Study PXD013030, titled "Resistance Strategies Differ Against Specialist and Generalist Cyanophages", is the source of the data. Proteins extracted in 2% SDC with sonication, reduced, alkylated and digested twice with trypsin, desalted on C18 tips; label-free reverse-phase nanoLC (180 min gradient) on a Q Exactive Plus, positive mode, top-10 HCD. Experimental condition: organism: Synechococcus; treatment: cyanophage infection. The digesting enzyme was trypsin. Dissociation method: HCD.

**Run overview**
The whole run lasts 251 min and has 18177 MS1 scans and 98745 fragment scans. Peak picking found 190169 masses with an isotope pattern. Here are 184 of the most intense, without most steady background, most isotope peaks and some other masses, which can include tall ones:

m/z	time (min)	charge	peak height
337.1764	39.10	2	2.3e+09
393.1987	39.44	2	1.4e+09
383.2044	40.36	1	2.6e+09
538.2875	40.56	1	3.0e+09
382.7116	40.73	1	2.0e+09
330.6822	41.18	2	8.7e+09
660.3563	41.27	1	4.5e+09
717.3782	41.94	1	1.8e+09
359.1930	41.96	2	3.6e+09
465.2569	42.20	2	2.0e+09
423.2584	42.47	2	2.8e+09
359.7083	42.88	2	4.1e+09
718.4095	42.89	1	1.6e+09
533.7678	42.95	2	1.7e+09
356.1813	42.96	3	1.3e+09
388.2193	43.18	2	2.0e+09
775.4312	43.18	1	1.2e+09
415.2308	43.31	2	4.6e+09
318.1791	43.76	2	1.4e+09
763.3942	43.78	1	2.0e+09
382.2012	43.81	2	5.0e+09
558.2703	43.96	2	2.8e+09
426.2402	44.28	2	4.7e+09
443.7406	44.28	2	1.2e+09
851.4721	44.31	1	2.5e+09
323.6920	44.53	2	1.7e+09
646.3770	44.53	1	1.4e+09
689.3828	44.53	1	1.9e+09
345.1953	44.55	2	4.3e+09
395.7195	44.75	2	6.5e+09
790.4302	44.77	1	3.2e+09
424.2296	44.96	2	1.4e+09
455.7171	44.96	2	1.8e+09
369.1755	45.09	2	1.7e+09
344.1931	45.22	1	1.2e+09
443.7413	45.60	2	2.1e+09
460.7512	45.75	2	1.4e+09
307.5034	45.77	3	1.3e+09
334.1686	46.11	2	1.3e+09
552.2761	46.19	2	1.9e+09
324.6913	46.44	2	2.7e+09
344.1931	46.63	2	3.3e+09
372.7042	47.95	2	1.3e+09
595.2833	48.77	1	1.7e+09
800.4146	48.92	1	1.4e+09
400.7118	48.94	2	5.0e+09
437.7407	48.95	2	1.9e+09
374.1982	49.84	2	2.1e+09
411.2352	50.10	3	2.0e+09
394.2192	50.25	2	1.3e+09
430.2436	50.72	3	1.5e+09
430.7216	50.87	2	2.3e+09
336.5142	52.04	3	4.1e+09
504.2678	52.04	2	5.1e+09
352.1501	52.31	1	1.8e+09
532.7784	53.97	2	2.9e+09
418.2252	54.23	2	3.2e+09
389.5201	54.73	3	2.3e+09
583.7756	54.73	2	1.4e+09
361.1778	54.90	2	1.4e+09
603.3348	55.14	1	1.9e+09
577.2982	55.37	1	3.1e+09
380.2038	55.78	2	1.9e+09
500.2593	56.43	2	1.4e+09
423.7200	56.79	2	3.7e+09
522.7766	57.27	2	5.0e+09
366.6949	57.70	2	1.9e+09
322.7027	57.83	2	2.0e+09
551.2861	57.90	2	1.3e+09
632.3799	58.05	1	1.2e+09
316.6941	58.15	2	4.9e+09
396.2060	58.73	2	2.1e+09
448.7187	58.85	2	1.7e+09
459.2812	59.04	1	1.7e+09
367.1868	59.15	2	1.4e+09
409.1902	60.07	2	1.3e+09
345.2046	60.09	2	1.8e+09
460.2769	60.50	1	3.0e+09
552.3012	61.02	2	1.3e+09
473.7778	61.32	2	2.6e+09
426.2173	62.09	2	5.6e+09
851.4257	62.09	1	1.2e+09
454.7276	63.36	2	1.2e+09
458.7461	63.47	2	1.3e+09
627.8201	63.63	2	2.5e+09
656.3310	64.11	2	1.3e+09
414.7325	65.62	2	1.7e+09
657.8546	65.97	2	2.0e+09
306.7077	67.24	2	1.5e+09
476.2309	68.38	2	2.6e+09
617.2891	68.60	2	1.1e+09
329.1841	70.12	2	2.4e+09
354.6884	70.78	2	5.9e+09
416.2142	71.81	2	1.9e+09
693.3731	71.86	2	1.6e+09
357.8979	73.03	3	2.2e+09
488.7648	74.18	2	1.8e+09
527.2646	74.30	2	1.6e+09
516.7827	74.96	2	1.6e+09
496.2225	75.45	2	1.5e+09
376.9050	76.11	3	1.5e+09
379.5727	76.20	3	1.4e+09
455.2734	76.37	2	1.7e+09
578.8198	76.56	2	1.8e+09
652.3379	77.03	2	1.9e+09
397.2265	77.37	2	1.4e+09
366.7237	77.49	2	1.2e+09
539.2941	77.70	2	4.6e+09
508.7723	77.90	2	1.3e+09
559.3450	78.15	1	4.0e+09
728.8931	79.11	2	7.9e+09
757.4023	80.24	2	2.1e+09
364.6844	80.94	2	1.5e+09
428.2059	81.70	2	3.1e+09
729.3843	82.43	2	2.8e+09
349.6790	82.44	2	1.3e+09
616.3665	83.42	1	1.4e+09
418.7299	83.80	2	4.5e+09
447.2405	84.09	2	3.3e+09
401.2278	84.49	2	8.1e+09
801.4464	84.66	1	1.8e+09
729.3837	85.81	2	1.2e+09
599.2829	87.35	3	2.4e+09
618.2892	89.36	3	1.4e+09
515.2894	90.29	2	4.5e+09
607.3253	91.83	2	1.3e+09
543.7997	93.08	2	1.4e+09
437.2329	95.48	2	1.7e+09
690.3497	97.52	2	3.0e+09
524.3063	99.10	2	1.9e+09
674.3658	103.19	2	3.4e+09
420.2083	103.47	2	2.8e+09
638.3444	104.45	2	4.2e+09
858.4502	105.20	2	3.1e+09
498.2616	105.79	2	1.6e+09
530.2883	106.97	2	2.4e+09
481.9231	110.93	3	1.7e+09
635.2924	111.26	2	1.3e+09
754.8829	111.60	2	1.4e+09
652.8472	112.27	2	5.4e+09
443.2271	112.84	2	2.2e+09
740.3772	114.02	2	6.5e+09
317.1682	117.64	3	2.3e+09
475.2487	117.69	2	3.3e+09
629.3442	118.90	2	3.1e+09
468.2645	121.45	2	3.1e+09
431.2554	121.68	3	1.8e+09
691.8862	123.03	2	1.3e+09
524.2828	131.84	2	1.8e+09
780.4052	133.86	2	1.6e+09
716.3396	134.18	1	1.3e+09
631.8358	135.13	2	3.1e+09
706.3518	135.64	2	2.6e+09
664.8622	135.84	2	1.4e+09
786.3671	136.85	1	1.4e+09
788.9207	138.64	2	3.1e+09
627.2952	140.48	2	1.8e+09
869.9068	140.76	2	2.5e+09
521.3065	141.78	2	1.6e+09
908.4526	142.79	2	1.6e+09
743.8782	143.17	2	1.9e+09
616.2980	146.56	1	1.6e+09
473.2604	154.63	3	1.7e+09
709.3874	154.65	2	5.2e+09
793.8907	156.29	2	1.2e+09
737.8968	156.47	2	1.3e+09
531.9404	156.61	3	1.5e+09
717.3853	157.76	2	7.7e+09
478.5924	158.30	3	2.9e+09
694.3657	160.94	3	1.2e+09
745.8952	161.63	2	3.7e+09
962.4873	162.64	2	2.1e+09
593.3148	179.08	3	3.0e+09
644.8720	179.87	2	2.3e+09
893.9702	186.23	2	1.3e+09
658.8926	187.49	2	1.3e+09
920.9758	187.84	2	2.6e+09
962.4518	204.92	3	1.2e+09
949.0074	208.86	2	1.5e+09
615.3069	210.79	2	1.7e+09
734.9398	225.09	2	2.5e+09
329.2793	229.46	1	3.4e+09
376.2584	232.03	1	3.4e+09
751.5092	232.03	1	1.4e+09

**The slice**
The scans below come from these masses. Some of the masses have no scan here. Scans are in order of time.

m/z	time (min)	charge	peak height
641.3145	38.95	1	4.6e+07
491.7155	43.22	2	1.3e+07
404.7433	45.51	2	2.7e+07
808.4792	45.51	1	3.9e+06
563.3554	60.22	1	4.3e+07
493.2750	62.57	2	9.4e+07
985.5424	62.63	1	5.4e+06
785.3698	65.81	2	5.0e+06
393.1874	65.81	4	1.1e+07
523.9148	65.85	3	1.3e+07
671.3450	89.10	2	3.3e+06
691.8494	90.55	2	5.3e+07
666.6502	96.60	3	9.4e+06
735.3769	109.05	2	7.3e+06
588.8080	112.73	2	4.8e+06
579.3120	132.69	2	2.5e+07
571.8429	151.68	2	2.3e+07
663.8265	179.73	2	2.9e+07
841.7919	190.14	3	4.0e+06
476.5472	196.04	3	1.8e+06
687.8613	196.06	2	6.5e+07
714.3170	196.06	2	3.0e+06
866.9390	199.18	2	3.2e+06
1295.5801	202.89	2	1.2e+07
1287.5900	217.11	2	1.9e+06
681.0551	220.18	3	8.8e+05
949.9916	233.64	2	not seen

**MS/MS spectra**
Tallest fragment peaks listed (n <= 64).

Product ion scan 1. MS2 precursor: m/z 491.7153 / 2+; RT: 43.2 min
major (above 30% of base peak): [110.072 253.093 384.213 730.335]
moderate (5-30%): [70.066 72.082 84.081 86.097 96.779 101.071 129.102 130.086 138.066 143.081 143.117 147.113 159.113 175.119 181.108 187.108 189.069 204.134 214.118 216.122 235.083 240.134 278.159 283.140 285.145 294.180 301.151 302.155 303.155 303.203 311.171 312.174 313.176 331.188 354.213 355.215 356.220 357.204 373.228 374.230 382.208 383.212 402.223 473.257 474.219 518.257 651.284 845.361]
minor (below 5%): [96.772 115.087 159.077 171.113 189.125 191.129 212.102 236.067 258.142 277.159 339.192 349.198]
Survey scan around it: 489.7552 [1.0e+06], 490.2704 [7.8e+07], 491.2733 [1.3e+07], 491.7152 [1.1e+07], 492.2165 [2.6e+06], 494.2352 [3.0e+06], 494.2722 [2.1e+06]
Sequences that fit:
  HDPDDVER: 0.95
Fragment assignments: imm. P = 70.07 | imm. V = 72.08 | imm. H = 110.07 | y1 = 175.12 | b2-H2O = 235.08 | b2 = 253.09 | y4 = 518.26 | y6 = 730.34 | y7 = 845.36

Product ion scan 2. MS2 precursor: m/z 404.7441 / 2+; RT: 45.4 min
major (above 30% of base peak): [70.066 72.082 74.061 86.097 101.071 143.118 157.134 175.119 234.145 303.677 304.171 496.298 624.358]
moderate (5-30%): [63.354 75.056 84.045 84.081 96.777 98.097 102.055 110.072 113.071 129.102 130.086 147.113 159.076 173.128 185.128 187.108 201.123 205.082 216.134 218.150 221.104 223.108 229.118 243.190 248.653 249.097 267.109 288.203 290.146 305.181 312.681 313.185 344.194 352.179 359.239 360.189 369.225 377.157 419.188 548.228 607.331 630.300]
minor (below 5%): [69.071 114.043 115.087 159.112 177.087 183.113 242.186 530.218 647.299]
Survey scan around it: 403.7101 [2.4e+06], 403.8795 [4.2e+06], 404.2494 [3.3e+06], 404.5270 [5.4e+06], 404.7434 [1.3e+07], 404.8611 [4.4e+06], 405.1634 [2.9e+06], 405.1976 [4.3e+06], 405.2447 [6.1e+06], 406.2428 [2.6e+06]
Sequences that fit:
  AIQHALR: 0.99
Fragment assignments: imm. Q-NH3 = 84.05 | imm. L/I = 86.10 | imm. Q = 101.07 | imm. H = 110.07 | a2 = 157.13 | y1 = 175.12 | b2 = 185.13 | y4++ = 248.65 | y2 = 288.20 | y5-NH3++ = 304.17 | y5++ = 312.68 | b3 = 313.19 | y3 = 359.24 | y6++ = 369.23 | y4 = 496.30 | y5-NH3 = 607.33 | y5 = 624.36

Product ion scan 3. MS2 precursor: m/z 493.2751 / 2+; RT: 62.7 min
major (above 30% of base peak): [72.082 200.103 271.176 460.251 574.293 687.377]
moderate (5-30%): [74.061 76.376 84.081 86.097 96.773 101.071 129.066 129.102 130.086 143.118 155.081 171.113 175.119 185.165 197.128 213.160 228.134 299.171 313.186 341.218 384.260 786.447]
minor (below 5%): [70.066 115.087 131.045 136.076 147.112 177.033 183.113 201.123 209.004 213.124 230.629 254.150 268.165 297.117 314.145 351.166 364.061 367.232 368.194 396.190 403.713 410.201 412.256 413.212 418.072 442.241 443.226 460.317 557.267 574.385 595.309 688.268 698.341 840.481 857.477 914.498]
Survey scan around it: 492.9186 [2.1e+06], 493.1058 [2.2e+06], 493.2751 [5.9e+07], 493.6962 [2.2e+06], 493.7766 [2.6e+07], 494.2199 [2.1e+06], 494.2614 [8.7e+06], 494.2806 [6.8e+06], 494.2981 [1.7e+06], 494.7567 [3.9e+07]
Sequences that fit:
  AGAVLNPSTR: 0.99
Fragment assignments: imm. P = 70.07 | imm. V = 72.08 | imm. T = 74.06 | imm. L/I = 86.10 | a2 = 101.07 | b2 = 129.07 | int. AV-CO = 143.12 | int. AV = 171.11 | y1 = 175.12 | int. VL-CO = 185.17 | b3 = 200.10 | int. VL = 213.16 | int. LN = 228.13 | a4 = 271.18 | b4 = 299.17 | int. GAVL = 341.22 | a5 = 384.26 | b5 = 412.26 | y4-H2O = 442.24 | y4-NH3 = 443.23 | y4 = 460.25 | y5-NH3 = 557.27 | y5 = 574.29 | y6 = 687.38 | y7 = 786.45 | y8 = 857.48 | y9 = 914.50

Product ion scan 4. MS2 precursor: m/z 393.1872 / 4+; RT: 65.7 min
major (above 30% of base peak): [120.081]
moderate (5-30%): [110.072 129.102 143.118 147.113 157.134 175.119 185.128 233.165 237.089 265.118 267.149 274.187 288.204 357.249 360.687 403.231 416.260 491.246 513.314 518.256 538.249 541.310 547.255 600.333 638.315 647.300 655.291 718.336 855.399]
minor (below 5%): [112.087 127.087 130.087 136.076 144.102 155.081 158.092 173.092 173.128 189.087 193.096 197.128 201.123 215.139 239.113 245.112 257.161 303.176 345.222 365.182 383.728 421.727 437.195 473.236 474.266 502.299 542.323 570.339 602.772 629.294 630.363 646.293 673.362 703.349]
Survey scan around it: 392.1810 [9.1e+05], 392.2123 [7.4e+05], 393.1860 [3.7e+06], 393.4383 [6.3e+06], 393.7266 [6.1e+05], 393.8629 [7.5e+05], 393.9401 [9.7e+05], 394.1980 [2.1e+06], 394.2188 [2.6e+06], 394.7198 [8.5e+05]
Sequences that fit:
  FLSEHTHAEDEVR: 0.99
Fragment assignments: imm. H = 110.07 | imm. R-NH3 = 112.09 | imm. F = 120.08 | y1-NH3 = 158.09 | int. LS-CO = 173.13 | y1 = 175.12 | int. LS = 201.12 | a2 = 233.17 | int. HT = 239.11 | y2-NH3 = 257.16 | y2 = 274.19 | y3 = 403.23 | y11+++ = 437.20 | y4 = 518.26 | y9-H2O++ = 538.25 | y9++ = 547.26 | y10-H2O++ = 602.77 | y5-H2O = 629.29 | y11-H2O++ = 646.29 | y5 = 647.30 | y11++ = 655.29 | y6 = 718.34 | y7 = 855.40

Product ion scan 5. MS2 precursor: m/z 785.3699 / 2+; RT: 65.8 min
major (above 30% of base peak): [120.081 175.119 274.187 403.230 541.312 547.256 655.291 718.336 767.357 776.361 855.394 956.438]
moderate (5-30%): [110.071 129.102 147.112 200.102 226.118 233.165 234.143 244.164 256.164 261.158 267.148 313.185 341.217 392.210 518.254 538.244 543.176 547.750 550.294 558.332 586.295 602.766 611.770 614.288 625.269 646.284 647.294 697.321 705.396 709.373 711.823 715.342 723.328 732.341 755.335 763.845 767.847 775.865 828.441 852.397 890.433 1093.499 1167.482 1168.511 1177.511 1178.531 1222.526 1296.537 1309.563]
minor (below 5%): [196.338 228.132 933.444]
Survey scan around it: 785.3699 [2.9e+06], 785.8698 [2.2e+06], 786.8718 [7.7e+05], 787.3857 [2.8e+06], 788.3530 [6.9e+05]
The same neutral mass as scan 4, in a different charge state and at about the same time. Shared peaks include scan 4's y2, y3, y4, y5, y6, y7, y9++ and y11++.
Sequences that fit:
  FLSEHTHAEDEVR: 0.99
Fragment assignments: imm. H = 110.07 | imm. F = 120.08 | y1 = 175.12 | a2 = 233.17 | b2 = 261.16 | y2 = 274.19 | y3 = 403.23 | y4 = 518.25 | y9-H2O++ = 538.24 | y9++ = 547.26 | a5 = 586.30 | y10-H2O++ = 602.77 | y10++ = 611.77 | b5 = 614.29 | y11-H2O++ = 646.28 | y5 = 647.29 | y11++ = 655.29 | b6-H2O = 697.32 | y12++ = 711.82 | b6 = 715.34 | y6 = 718.34 | precursor-H2O++ = 776.36 | b7 = 852.40 | y7 = 855.39 | y8 = 956.44 | y9 = 1093.50 | y10 = 1222.53 | b11 = 1296.54 | y11 = 1309.56

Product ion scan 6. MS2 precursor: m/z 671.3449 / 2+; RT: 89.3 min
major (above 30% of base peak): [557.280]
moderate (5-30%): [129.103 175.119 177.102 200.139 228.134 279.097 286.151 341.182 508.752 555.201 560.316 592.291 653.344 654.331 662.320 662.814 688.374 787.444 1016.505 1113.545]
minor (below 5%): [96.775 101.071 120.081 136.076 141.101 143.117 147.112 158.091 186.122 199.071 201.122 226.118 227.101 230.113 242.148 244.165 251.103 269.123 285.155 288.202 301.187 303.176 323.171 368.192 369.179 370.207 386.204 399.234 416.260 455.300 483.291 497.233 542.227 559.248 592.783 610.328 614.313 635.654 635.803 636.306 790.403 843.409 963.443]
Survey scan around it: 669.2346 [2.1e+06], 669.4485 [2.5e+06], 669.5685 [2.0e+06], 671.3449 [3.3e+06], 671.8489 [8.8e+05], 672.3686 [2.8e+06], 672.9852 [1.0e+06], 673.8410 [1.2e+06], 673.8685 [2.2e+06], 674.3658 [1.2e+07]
Sequences that fit:
  LNPPEGQSLTER selected as M+1: 0.65
  anything else: 0.35
Fragment assignments: imm. Q = 101.07 | y1-NH3 = 158.09 | y1 = 175.12 | a2 = 200.14 | int. SL = 201.12 | int. PE = 227.10 | b2 = 228.13 | y2-H2O = 286.15 | int. GQSL = 386.20 | y9++ = 508.75 | y10++ = 557.28 | y11++ = 614.31 | precursor-NH3++ = 662.32 | y7 = 790.40 | y9 = 1016.51 | y10 = 1113.55

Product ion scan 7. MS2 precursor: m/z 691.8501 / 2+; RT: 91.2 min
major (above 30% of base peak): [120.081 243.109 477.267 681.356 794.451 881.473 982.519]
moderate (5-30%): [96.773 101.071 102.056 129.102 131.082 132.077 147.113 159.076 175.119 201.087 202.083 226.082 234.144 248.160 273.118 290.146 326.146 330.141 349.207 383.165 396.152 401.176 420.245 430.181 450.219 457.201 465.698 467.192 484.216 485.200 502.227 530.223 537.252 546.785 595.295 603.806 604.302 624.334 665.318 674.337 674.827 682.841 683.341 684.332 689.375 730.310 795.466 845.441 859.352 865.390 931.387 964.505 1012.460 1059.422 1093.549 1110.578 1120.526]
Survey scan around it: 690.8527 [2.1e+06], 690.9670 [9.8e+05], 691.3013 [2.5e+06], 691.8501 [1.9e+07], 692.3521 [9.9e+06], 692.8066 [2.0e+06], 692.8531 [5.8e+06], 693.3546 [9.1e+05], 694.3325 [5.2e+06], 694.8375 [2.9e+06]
Sequences that fit:
  ASNQTSLGFGATTK: 0.99
Fragment assignments: imm. Q = 101.07 | imm. F = 120.08 | y1-H2O = 129.10 | a2 = 131.08 | y1 = 147.11 | b2 = 159.08 | int. SN = 202.08 | int. NQ = 243.11 | y2 = 248.16 | b3 = 273.12 | int. SNQ = 330.14 | y3 = 349.21 | b4-H2O = 383.17 | b4 = 401.18 | y4 = 420.25 | y5 = 477.27 | b5-H2O = 484.22 | b5-NH3 = 485.20 | b5 = 502.23 | y11-H2O++ = 546.79 | y12-H2O++ = 603.81 | y12-NH3++ = 604.30 | y6 = 624.33 | y7 = 681.36 | precursor-H2O++ = 682.84 | precursor-NH3++ = 683.34 | b7-H2O = 684.33 | y9 = 881.47 | y10-H2O = 964.51 | y10 = 982.52 | y11-NH3 = 1093.55 | y11 = 1110.58

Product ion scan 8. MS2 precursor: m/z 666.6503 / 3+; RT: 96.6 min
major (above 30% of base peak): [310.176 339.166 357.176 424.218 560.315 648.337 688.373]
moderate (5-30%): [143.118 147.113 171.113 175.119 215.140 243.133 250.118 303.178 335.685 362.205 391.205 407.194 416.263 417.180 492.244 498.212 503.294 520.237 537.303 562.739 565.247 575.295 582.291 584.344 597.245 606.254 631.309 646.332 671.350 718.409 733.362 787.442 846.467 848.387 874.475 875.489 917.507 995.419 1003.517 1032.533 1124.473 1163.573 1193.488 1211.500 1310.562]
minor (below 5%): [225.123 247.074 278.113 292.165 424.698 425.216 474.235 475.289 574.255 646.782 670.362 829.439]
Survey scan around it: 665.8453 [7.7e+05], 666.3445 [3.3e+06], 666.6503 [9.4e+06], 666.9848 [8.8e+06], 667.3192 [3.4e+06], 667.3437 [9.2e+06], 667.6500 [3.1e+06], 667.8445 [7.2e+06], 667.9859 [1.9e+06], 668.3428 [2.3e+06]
Sequences that fit:
  SRFPSASDM(+15.99)ESVQGSIQR: 0.99
Fragment assignments: y1 = 175.12 | y2 = 303.18 | y6-H2O++ = 335.69 | b3 = 391.21 | y3 = 416.26 | b8++ = 424.70 | b9++ = 498.21 | y4 = 503.29 | y5 = 560.32 | b10++ = 562.74 | b5 = 575.30 | b11-H2O++ = 597.25 | b11++ = 606.25 | b6 = 646.33 | b12-H2O++ = 646.78 | y6-H2O = 670.36 | y6-NH3 = 671.35 | y6 = 688.37 | b7 = 733.36 | y7 = 787.44 | b8 = 848.39 | y8 = 874.48 | b9 = 995.42 | y9 = 1003.52 | b10 = 1124.47 | b11-H2O = 1193.49 | b11 = 1211.50 | b12 = 1310.56

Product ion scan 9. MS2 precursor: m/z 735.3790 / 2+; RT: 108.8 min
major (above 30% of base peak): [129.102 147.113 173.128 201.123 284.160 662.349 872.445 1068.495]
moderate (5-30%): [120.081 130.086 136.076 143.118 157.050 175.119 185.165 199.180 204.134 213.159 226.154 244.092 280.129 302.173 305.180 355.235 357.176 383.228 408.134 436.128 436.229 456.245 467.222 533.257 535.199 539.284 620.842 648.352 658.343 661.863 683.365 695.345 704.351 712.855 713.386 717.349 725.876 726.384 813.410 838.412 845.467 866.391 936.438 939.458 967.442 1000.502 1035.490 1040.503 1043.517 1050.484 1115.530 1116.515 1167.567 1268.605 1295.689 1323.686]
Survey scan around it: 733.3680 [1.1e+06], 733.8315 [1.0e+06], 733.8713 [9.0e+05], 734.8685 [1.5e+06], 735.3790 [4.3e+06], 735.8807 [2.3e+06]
Sequences that fit:
  LLQDQPATDLEAR: 0.70
  anything else: 0.30
Fragment assignments: y1 = 175.12 | a2 = 199.18 | b3 = 355.24 | y6 = 704.35 | precursor-H2O++ = 726.38 | y8 = 872.45 | y9 = 1000.50 | y10 = 1115.53

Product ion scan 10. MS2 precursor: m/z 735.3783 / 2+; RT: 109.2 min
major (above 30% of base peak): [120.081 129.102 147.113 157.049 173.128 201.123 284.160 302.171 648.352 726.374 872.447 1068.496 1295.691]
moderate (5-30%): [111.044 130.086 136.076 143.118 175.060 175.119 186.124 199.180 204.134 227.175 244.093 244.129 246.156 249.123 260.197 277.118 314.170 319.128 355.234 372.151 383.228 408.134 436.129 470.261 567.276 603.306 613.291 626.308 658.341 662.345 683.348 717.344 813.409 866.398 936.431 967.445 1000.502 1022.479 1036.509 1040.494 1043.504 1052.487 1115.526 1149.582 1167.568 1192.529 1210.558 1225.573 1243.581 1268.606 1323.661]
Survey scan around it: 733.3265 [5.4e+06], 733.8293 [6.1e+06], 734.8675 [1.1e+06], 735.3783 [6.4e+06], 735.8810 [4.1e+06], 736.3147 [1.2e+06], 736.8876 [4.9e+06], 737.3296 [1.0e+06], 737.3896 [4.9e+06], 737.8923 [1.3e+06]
Sequences that fit:
  LLQDQPATDLEAR: 0.90
Fragment assignments: y1 = 175.12 | a2 = 199.18 | b2 = 227.18 | y2 = 246.16 | b3 = 355.23 | b4 = 470.26 | y5 = 603.31 | y11-H2O++ = 613.29 | precursor-H2O++ = 726.37 | y8 = 872.45 | y9 = 1000.50 | y10 = 1115.53 | y11-H2O = 1225.57 | y11 = 1243.58

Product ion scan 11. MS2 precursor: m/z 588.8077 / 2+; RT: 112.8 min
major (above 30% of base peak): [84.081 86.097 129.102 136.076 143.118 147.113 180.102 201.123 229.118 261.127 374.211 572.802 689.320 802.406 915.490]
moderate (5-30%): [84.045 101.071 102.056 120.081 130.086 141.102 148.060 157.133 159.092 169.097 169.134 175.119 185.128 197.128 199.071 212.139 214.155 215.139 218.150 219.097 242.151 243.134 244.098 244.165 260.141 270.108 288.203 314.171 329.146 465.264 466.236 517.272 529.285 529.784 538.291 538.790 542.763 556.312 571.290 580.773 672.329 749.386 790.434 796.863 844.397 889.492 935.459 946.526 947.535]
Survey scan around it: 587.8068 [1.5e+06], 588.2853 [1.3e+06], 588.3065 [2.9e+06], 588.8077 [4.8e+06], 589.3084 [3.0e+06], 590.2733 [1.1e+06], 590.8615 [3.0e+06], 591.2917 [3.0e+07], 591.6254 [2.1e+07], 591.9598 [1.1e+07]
Sequences that fit:
  LM(+15.99)LLGDGSPTR selected as M+1: 0.99
Fragment assignments: imm. L/I = 86.10 | y1 = 175.12 | b2-CH4SO = 197.13 | b2 = 261.13 | b3 = 374.21 | y5 = 517.27 | precursor-CH4SO++ = 556.31 | y7 = 689.32 | y8 = 802.41 | y9 = 915.49

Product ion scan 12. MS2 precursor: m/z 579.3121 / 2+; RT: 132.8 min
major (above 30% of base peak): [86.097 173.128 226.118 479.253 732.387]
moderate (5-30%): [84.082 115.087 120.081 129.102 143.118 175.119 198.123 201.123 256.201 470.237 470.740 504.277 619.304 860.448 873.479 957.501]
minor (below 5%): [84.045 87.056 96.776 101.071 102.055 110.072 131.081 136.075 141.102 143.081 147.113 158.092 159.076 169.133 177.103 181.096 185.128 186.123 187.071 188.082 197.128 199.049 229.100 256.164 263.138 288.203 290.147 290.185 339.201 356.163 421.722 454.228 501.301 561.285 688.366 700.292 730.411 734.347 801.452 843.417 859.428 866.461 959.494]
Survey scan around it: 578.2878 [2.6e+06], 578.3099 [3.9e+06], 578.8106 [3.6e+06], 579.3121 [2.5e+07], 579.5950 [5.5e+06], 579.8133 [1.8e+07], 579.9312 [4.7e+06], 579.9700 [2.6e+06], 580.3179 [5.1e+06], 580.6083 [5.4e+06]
Sequences that fit:
  SLPQIDSLER: 0.99
Fragment assignments: imm. E-H2O = 84.05 | imm. L/I = 86.10 | imm. Q = 101.07 | imm. E = 102.06 | y1-NH3 = 158.09 | a2 = 173.13 | y1 = 175.12 | int. PQ-CO = 198.12 | b2 = 201.12 | int. PQ = 226.12 | int. LPQ = 339.20 | y7-H2O++ = 421.72 | int. PQID = 454.23 | y8-NH3++ = 470.74 | y8++ = 479.25 | y4 = 504.28 | y5 = 619.30 | y6 = 732.39 | y7-NH3 = 843.42 | y7 = 860.45 | y8 = 957.50

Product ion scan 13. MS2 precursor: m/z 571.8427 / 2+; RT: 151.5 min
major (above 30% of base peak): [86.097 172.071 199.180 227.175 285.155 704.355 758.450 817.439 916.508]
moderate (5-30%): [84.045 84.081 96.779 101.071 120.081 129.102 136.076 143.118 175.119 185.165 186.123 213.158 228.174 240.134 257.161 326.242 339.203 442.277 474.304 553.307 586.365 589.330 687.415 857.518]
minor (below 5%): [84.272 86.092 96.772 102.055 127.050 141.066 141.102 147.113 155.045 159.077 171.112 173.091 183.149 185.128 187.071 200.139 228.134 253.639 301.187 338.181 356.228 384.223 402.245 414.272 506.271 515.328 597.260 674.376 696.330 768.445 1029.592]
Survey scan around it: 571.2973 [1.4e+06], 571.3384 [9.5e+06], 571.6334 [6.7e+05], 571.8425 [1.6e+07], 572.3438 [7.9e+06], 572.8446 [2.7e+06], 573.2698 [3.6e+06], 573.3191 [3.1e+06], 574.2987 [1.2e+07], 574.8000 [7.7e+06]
Sequences that fit:
  LIVIDDSIVR: 0.99
Fragment assignments: imm. L/I = 86.10 | y1 = 175.12 | int. IV-CO = 185.17 | a2 = 199.18 | int. IV = 213.16 | b2 = 227.18 | y2-NH3 = 257.16 | b3 = 326.24 | y4 = 474.30 | y5 = 589.33 | y6 = 704.36 | y7 = 817.44 | y8 = 916.51 | y9 = 1029.59

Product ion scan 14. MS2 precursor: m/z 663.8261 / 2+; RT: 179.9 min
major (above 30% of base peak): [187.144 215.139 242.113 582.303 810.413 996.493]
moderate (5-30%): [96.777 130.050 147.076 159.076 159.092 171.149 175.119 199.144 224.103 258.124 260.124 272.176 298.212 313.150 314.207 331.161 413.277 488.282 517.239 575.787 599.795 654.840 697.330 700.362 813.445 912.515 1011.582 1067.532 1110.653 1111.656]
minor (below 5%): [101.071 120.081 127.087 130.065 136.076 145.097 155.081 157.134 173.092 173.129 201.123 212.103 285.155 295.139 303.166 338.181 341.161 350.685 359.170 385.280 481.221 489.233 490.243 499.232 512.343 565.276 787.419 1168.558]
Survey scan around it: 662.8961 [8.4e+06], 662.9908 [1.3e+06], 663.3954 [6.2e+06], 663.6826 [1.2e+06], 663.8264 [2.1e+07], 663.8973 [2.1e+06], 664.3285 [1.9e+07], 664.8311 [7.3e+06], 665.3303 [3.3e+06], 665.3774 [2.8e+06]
Sequences that fit:
  ASTAWIDPFYR: 0.99
Fragment assignments: imm. F = 120.08 | imm. Y = 136.08 | int. TA-CO = 145.10 | int. TA-H2O = 155.08 | b2 = 159.08 | imm. W = 159.09 | int. TA = 173.09 | y1 = 175.12 | b3-H2O = 242.11 | int. AW = 258.12 | b3 = 260.12 | a4 = 303.17 | b4-H2O = 313.15 | b4 = 331.16 | y2 = 338.18 | int. TAW-H2O = 341.16 | int. TAW = 359.17 | b5-H2O = 499.23 | b5 = 517.24 | y4-NH3 = 565.28 | y9-H2O++ = 575.79 | y4 = 582.30 | y5 = 697.33 | y6 = 810.41 | y7 = 996.49 | y8 = 1067.53

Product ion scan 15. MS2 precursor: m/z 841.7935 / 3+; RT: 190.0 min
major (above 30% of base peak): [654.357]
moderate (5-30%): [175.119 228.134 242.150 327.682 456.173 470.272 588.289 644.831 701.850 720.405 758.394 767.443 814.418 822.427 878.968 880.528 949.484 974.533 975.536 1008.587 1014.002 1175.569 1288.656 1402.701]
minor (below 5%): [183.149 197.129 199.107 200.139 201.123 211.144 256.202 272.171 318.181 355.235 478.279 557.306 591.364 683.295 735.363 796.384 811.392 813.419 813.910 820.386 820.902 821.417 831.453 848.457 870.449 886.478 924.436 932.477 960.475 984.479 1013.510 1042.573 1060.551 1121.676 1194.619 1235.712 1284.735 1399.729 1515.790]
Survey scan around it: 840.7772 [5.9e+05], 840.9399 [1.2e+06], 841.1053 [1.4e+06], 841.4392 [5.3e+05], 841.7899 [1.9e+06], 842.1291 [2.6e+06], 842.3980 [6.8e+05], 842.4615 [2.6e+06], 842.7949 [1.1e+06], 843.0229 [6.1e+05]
Sequences that fit:
  VQLHLEPDQDLNLQLIPSPTPR: 0.99
Fragment assignments: y1 = 175.12 | int. IP-CO = 183.15 | int. PT = 199.11 | a2 = 200.14 | int. IP = 211.14 | b2 = 228.13 | int. QL = 242.15 | y2 = 272.17 | y6++ = 327.68 | int. LQL = 355.24 | int. PDQD = 456.17 | y4 = 470.27 | b4 = 478.28 | y5 = 557.31 | b10++ = 588.29 | b5 = 591.36 | b11++ = 644.83 | y6 = 654.36 | b12++ = 701.85 | b6 = 720.41 | b13++ = 758.39 | y7 = 767.44 | b14-H2O++ = 813.42 | b14-NH3++ = 813.91 | b14-NH3++ M+1 = 814.42 | b14++ = 822.43 | b15-NH3++ = 870.45 | b15++ = 878.97 | y8 = 880.53 | b8 = 932.48 | y9 = 1008.59 | b9 = 1060.55 | y10 = 1121.68 | b10 = 1175.57 | y11 = 1235.71 | b11 = 1288.66 | b12 = 1402.70 | b13 = 1515.79

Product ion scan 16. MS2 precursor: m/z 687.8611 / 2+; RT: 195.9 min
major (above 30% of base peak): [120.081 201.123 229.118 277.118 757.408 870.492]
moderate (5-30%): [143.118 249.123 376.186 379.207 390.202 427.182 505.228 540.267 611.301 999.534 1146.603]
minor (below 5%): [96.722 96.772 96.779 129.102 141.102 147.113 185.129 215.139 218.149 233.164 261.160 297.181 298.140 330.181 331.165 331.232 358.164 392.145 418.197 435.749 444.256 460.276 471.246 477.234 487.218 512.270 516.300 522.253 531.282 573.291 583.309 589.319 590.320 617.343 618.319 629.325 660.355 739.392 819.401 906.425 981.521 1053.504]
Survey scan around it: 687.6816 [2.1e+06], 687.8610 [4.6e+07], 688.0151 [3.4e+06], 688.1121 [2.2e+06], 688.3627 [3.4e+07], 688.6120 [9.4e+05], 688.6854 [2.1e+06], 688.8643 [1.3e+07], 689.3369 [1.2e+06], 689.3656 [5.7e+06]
Sequences that fit:
  DLFELPAEELAK: 0.99
Fragment assignments: imm. F = 120.08 | y1-H2O = 129.10 | y1 = 147.11 | int. LA = 185.13 | a2 = 201.12 | y2 = 218.15 | b2 = 229.12 | int. LF-CO = 233.16 | int. FE-CO = 249.12 | int. LF = 261.16 | int. FE = 277.12 | int. PAE = 298.14 | y3 = 331.23 | b3 = 376.19 | y7++ = 379.21 | int. LFE = 390.20 | int. PAEE = 427.18 | y8++ = 435.75 | y4 = 460.28 | a4 = 477.23 | b4-H2O = 487.22 | b4 = 505.23 | int. PAEEL = 540.27 | y5 = 589.32 | int. PAEELA = 611.30 | y6 = 660.36 | y7-H2O = 739.39 | y7 = 757.41 | y8 = 870.49 | y9-H2O = 981.52 | y9 = 999.53 | y10 = 1146.60

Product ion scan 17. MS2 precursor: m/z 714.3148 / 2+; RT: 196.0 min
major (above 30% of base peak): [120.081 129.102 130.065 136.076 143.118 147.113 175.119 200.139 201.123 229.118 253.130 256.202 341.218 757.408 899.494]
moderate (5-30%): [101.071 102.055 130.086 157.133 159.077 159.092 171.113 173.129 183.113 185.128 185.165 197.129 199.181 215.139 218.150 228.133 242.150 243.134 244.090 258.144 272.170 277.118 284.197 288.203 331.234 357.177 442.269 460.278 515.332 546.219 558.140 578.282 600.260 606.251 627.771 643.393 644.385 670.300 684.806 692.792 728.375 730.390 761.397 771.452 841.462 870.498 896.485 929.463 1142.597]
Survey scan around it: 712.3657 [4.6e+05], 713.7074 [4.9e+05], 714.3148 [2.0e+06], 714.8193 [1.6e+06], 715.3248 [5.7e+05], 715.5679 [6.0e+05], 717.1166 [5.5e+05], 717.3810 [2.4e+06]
Relative to scan 16, the neutral mass is about 52.91 Da heavier. Shared peaks include that scan's b2, y1, y2, y3, y4, y7 and y8. Moved by the same mass: scan 16's b4 to 558.14.
Sequences that fit:
  DLFELPAEELAK plus an iron(III) ion in place of three protons (+52.911 Da), site not determined: 0.90
Fragment assignments: imm. E = 102.06 | imm. F = 120.08 | y1-H2O = 129.10 | y1-NH3 = 130.09 | y1 = 147.11 | y2-H2O = 200.14 | a2 = 201.12 | y2 = 218.15 | b2 = 229.12 | y3 = 331.23 | y4-H2O = 442.27 | y4 = 460.28 | b4 = 558.14 | y10++ = 600.26 | y7 = 757.41 | y8 = 870.50

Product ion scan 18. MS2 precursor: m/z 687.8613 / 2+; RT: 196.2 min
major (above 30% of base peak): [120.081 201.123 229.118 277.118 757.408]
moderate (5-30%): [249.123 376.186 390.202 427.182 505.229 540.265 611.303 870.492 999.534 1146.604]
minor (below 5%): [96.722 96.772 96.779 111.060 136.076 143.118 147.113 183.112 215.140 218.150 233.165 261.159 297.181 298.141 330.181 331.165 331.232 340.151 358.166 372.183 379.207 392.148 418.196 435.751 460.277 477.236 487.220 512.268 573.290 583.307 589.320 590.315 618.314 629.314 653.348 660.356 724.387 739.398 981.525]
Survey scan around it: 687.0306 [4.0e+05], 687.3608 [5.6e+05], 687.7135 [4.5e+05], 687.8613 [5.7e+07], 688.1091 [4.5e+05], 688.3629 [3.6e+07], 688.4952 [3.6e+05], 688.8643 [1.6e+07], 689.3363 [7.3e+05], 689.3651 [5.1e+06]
Same precursor as scan 16 and at about the same time. Shared peaks include scan 16's y5, y6, y7, y7++, y8, y8++, y9 and y10.
Sequences that fit:
  DLFELPAEELAK: 0.99
Fragment assignments: imm. F = 120.08 | y1 = 147.11 | a2 = 201.12 | y2 = 218.15 | b2 = 229.12 | int. LF-CO = 233.17 | int. FE-CO = 249.12 | int. LF = 261.16 | int. FE = 277.12 | int. PAE = 298.14 | y3 = 331.23 | b3 = 376.19 | y7++ = 379.21 | int. LFE = 390.20 | int. PAEE = 427.18 | y8++ = 435.75 | y4 = 460.28 | a4 = 477.24 | b4-H2O = 487.22 | b4 = 505.23 | int. PAEEL = 540.27 | y5 = 589.32 | a5 = 590.32 | int. PAEELA = 611.30 | b5 = 618.31 | y6 = 660.36 | y7-H2O = 739.40 | y7 = 757.41 | y8 = 870.49 | y9-H2O = 981.53 | y9 = 999.53 | y10 = 1146.60

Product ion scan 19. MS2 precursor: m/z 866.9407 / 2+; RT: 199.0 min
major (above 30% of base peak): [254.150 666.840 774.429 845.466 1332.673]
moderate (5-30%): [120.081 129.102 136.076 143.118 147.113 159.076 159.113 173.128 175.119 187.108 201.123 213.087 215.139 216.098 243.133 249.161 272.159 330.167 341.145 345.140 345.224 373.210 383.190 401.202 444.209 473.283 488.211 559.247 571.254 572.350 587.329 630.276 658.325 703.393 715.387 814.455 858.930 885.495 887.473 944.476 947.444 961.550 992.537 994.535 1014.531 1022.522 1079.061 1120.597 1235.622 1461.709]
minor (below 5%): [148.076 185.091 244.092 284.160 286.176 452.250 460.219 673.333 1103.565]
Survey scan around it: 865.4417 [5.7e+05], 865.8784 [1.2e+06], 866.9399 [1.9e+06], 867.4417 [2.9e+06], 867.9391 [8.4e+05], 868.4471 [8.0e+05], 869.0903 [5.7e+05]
Sequences that fit:
  ASLEPDQFAAMVQGIR: 0.99
Fragment assignments: imm. F = 120.08 | b2 = 159.08 | int. SL-CO = 173.13 | y1 = 175.12 | int. PD-CO = 185.09 | int. SL = 201.12 | int. PD = 213.09 | int. LE-CO = 215.14 | int. DQ-CO = 216.10 | int. LE = 243.13 | int. DQ = 244.09 | b3-H2O = 254.15 | b3 = 272.16 | int. SLE = 330.17 | int. PDQ = 341.15 | y3 = 345.22 | a4 = 373.21 | b4-H2O = 383.19 | b4 = 401.20 | y4 = 473.28 | int. PDQF = 488.21 | int. PDQFA = 559.25 | y5 = 572.35 | y12-NH3++ = 658.33 | y12++ = 666.84 | y6 = 703.39 | y7 = 774.43 | y8 = 845.47 | y9 = 992.54 | y10-NH3 = 1103.57 | y10 = 1120.60 | y11 = 1235.62 | y12 = 1332.67 | y13 = 1461.71

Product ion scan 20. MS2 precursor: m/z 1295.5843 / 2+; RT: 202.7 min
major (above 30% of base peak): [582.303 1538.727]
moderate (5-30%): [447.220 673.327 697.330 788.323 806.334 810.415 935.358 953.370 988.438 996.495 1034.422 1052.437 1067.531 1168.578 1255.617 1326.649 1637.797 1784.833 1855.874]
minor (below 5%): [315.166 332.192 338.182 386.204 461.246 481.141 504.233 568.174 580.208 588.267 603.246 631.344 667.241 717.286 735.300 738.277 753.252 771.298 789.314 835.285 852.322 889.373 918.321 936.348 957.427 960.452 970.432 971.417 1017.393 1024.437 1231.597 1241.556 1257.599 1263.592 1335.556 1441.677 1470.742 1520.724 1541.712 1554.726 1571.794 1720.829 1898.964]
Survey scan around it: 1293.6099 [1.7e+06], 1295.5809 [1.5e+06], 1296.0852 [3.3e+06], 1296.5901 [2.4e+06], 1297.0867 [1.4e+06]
Compared with scan 14, the neutral mass is about 1263.52 Da heavier. The peaks in common include scan 14's y2, y4, y5, y6, y7 and y8.
Sequences that fit:
  SINASDM(+15.99)AM(+15.99)VPDASTAWIDPFYR: 0.99
Fragment assignments: b3 = 315.17 | y2 = 338.18 | b4 = 386.20 | int. DM(+15.99)AM(+15.99) = 481.14 | y4 = 582.30 | b6 = 588.27 | y5 = 697.33 | b7-H2O = 717.29 | b7 = 735.30 | b8-H2O = 788.32 | b8-NH3 = 789.31 | b8 = 806.33 | y6 = 810.42 | b9-CH4SO = 889.37 | b9-H2O = 935.36 | b9-NH3 = 936.35 | b9 = 953.37 | b10-CH4SO = 988.44 | y7 = 996.50 | b10-H2O = 1034.42 | b10 = 1052.44 | y8 = 1067.53 | y9 = 1168.58 | y10 = 1255.62 | precursor-CH4SO++ = 1263.59 | y11 = 1326.65 | b13 = 1335.56 | y12 = 1441.68 | y13-H2O = 1520.72 | y13 = 1538.73 | y14 = 1637.80 | y15-CH4SO = 1720.83 | y15 = 1784.83 | y16 = 1855.87

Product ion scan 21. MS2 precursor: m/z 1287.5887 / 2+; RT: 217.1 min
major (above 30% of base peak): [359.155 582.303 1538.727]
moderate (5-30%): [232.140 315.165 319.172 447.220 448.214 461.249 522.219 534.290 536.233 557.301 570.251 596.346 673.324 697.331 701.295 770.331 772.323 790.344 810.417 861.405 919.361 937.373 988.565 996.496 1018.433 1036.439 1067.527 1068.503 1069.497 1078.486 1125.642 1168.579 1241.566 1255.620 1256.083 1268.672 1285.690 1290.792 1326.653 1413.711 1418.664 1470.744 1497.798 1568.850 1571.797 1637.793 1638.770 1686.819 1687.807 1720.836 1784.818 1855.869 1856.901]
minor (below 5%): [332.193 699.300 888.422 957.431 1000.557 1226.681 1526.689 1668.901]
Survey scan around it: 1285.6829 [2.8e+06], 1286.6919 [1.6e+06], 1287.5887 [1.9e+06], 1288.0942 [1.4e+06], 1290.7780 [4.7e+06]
Relative to scan 20, the neutral mass is about 15.99 Da lighter. The peaks in common include scan 20's y8, y9, y10, y11, y13, y14, y15 and y16. Moved by the same mass: scan 20's b8 to 790.34, b9 to 937.37, b10 to 1036.44.
Sequences that fit:
  SINASDMAM(+15.99)VPDASTAWIDPFYR: 0.99
Fragment assignments: b3 = 315.17 | b6-H2O = 570.25 | y4 = 582.30 | y5 = 697.33 | b7-H2O = 701.30 | b8-H2O = 772.32 | b8 = 790.34 | y6 = 810.42 | b9-H2O = 919.36 | b9 = 937.37 | y7 = 996.50 | b10-H2O = 1018.43 | b10 = 1036.44 | y8 = 1067.53 | b11-CH4SO = 1069.50 | y9 = 1168.58 | y10 = 1255.62 | y11 = 1326.65 | y13 = 1538.73 | y14 = 1637.79 | y15-CH4SO = 1720.84 | y15 = 1784.82 | y16 = 1855.87

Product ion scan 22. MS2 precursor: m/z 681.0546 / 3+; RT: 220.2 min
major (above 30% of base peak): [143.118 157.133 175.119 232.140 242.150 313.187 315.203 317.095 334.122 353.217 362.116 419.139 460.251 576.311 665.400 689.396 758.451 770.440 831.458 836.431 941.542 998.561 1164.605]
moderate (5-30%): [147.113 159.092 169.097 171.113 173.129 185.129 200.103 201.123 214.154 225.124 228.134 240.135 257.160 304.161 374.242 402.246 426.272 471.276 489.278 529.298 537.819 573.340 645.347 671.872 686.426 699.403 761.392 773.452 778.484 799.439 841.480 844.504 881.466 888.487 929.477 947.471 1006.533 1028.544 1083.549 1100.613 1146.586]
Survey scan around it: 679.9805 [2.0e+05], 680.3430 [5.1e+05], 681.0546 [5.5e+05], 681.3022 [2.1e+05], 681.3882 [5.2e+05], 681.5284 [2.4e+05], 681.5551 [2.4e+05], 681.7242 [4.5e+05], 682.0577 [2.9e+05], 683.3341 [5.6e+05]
Sequences that fit:
  IQALPAALVGTGLM(+15.99)ISSAVGR: 0.99
Fragment assignments: y1 = 175.12 | a2 = 214.15 | b2-NH3 = 225.12 | int. AVG = 228.13 | y2 = 232.14 | int. PAA = 240.14 | b2 = 242.15 | b3 = 313.19 | int. ALPA = 353.22 | y4 = 402.25 | b4 = 426.27 | y5 = 489.28 | y6 = 576.31 | b7 = 665.40 | y7 = 689.40 | b8 = 778.48 | y17-H2O++ = 799.44 | y8 = 836.43 | y10 = 1006.53 | y12-CH4SO = 1100.61 | y12-H2O = 1146.59 | y12 = 1164.61

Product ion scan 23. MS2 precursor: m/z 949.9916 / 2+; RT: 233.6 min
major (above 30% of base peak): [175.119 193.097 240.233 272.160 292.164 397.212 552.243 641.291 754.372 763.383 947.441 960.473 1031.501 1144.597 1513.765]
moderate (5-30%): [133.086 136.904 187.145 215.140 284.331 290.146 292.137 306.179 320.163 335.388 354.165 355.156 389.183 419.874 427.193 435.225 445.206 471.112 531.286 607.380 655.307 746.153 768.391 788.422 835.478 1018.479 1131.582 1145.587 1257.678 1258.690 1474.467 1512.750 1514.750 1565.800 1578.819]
Sequences that fit: unassigned

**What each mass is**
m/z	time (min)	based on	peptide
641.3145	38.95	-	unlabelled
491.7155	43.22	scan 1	HDPDDVER
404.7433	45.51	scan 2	AIQHALR
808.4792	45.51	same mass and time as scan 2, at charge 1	AIQHALR
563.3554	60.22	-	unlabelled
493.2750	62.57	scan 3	AGAVLNPSTR
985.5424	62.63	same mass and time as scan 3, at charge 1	AGAVLNPSTR
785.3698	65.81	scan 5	FLSEHTHAEDEVR
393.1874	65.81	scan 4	FLSEHTHAEDEVR
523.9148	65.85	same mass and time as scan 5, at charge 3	FLSEHTHAEDEVR
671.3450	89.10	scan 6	LNPPEGQSLTER selected as M+1 (uncertain)
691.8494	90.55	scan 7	ASNQTSLGFGATTK
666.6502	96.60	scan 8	SRFPSASDM(+15.99)ESVQGSIQR
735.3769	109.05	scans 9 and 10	LLQDQPATDLEAR
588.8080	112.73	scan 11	LM(+15.99)LLGDGSPTR selected as M+1
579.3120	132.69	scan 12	SLPQIDSLER
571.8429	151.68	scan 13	LIVIDDSIVR
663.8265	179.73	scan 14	ASTAWIDPFYR
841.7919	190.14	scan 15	VQLHLEPDQDLNLQLIPSPTPR
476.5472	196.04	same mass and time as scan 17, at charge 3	DLFELPAEELAK + an iron(III) ion in place of three protons (+52.911 Da) (site open)
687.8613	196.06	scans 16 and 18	DLFELPAEELAK
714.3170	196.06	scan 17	DLFELPAEELAK and an iron(III) ion in place of three protons (+52.911 Da), position not fixed by the fragments
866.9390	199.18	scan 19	ASLEPDQFAAMVQGIR
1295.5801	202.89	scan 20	SINASDM(+15.99)AM(+15.99)VPDASTAWIDPFYR
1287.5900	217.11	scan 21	SINASDMAM(+15.99)VPDASTAWIDPFYR
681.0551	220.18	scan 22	IQALPAALVGTGLM(+15.99)ISSAVGR
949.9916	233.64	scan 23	unlabelled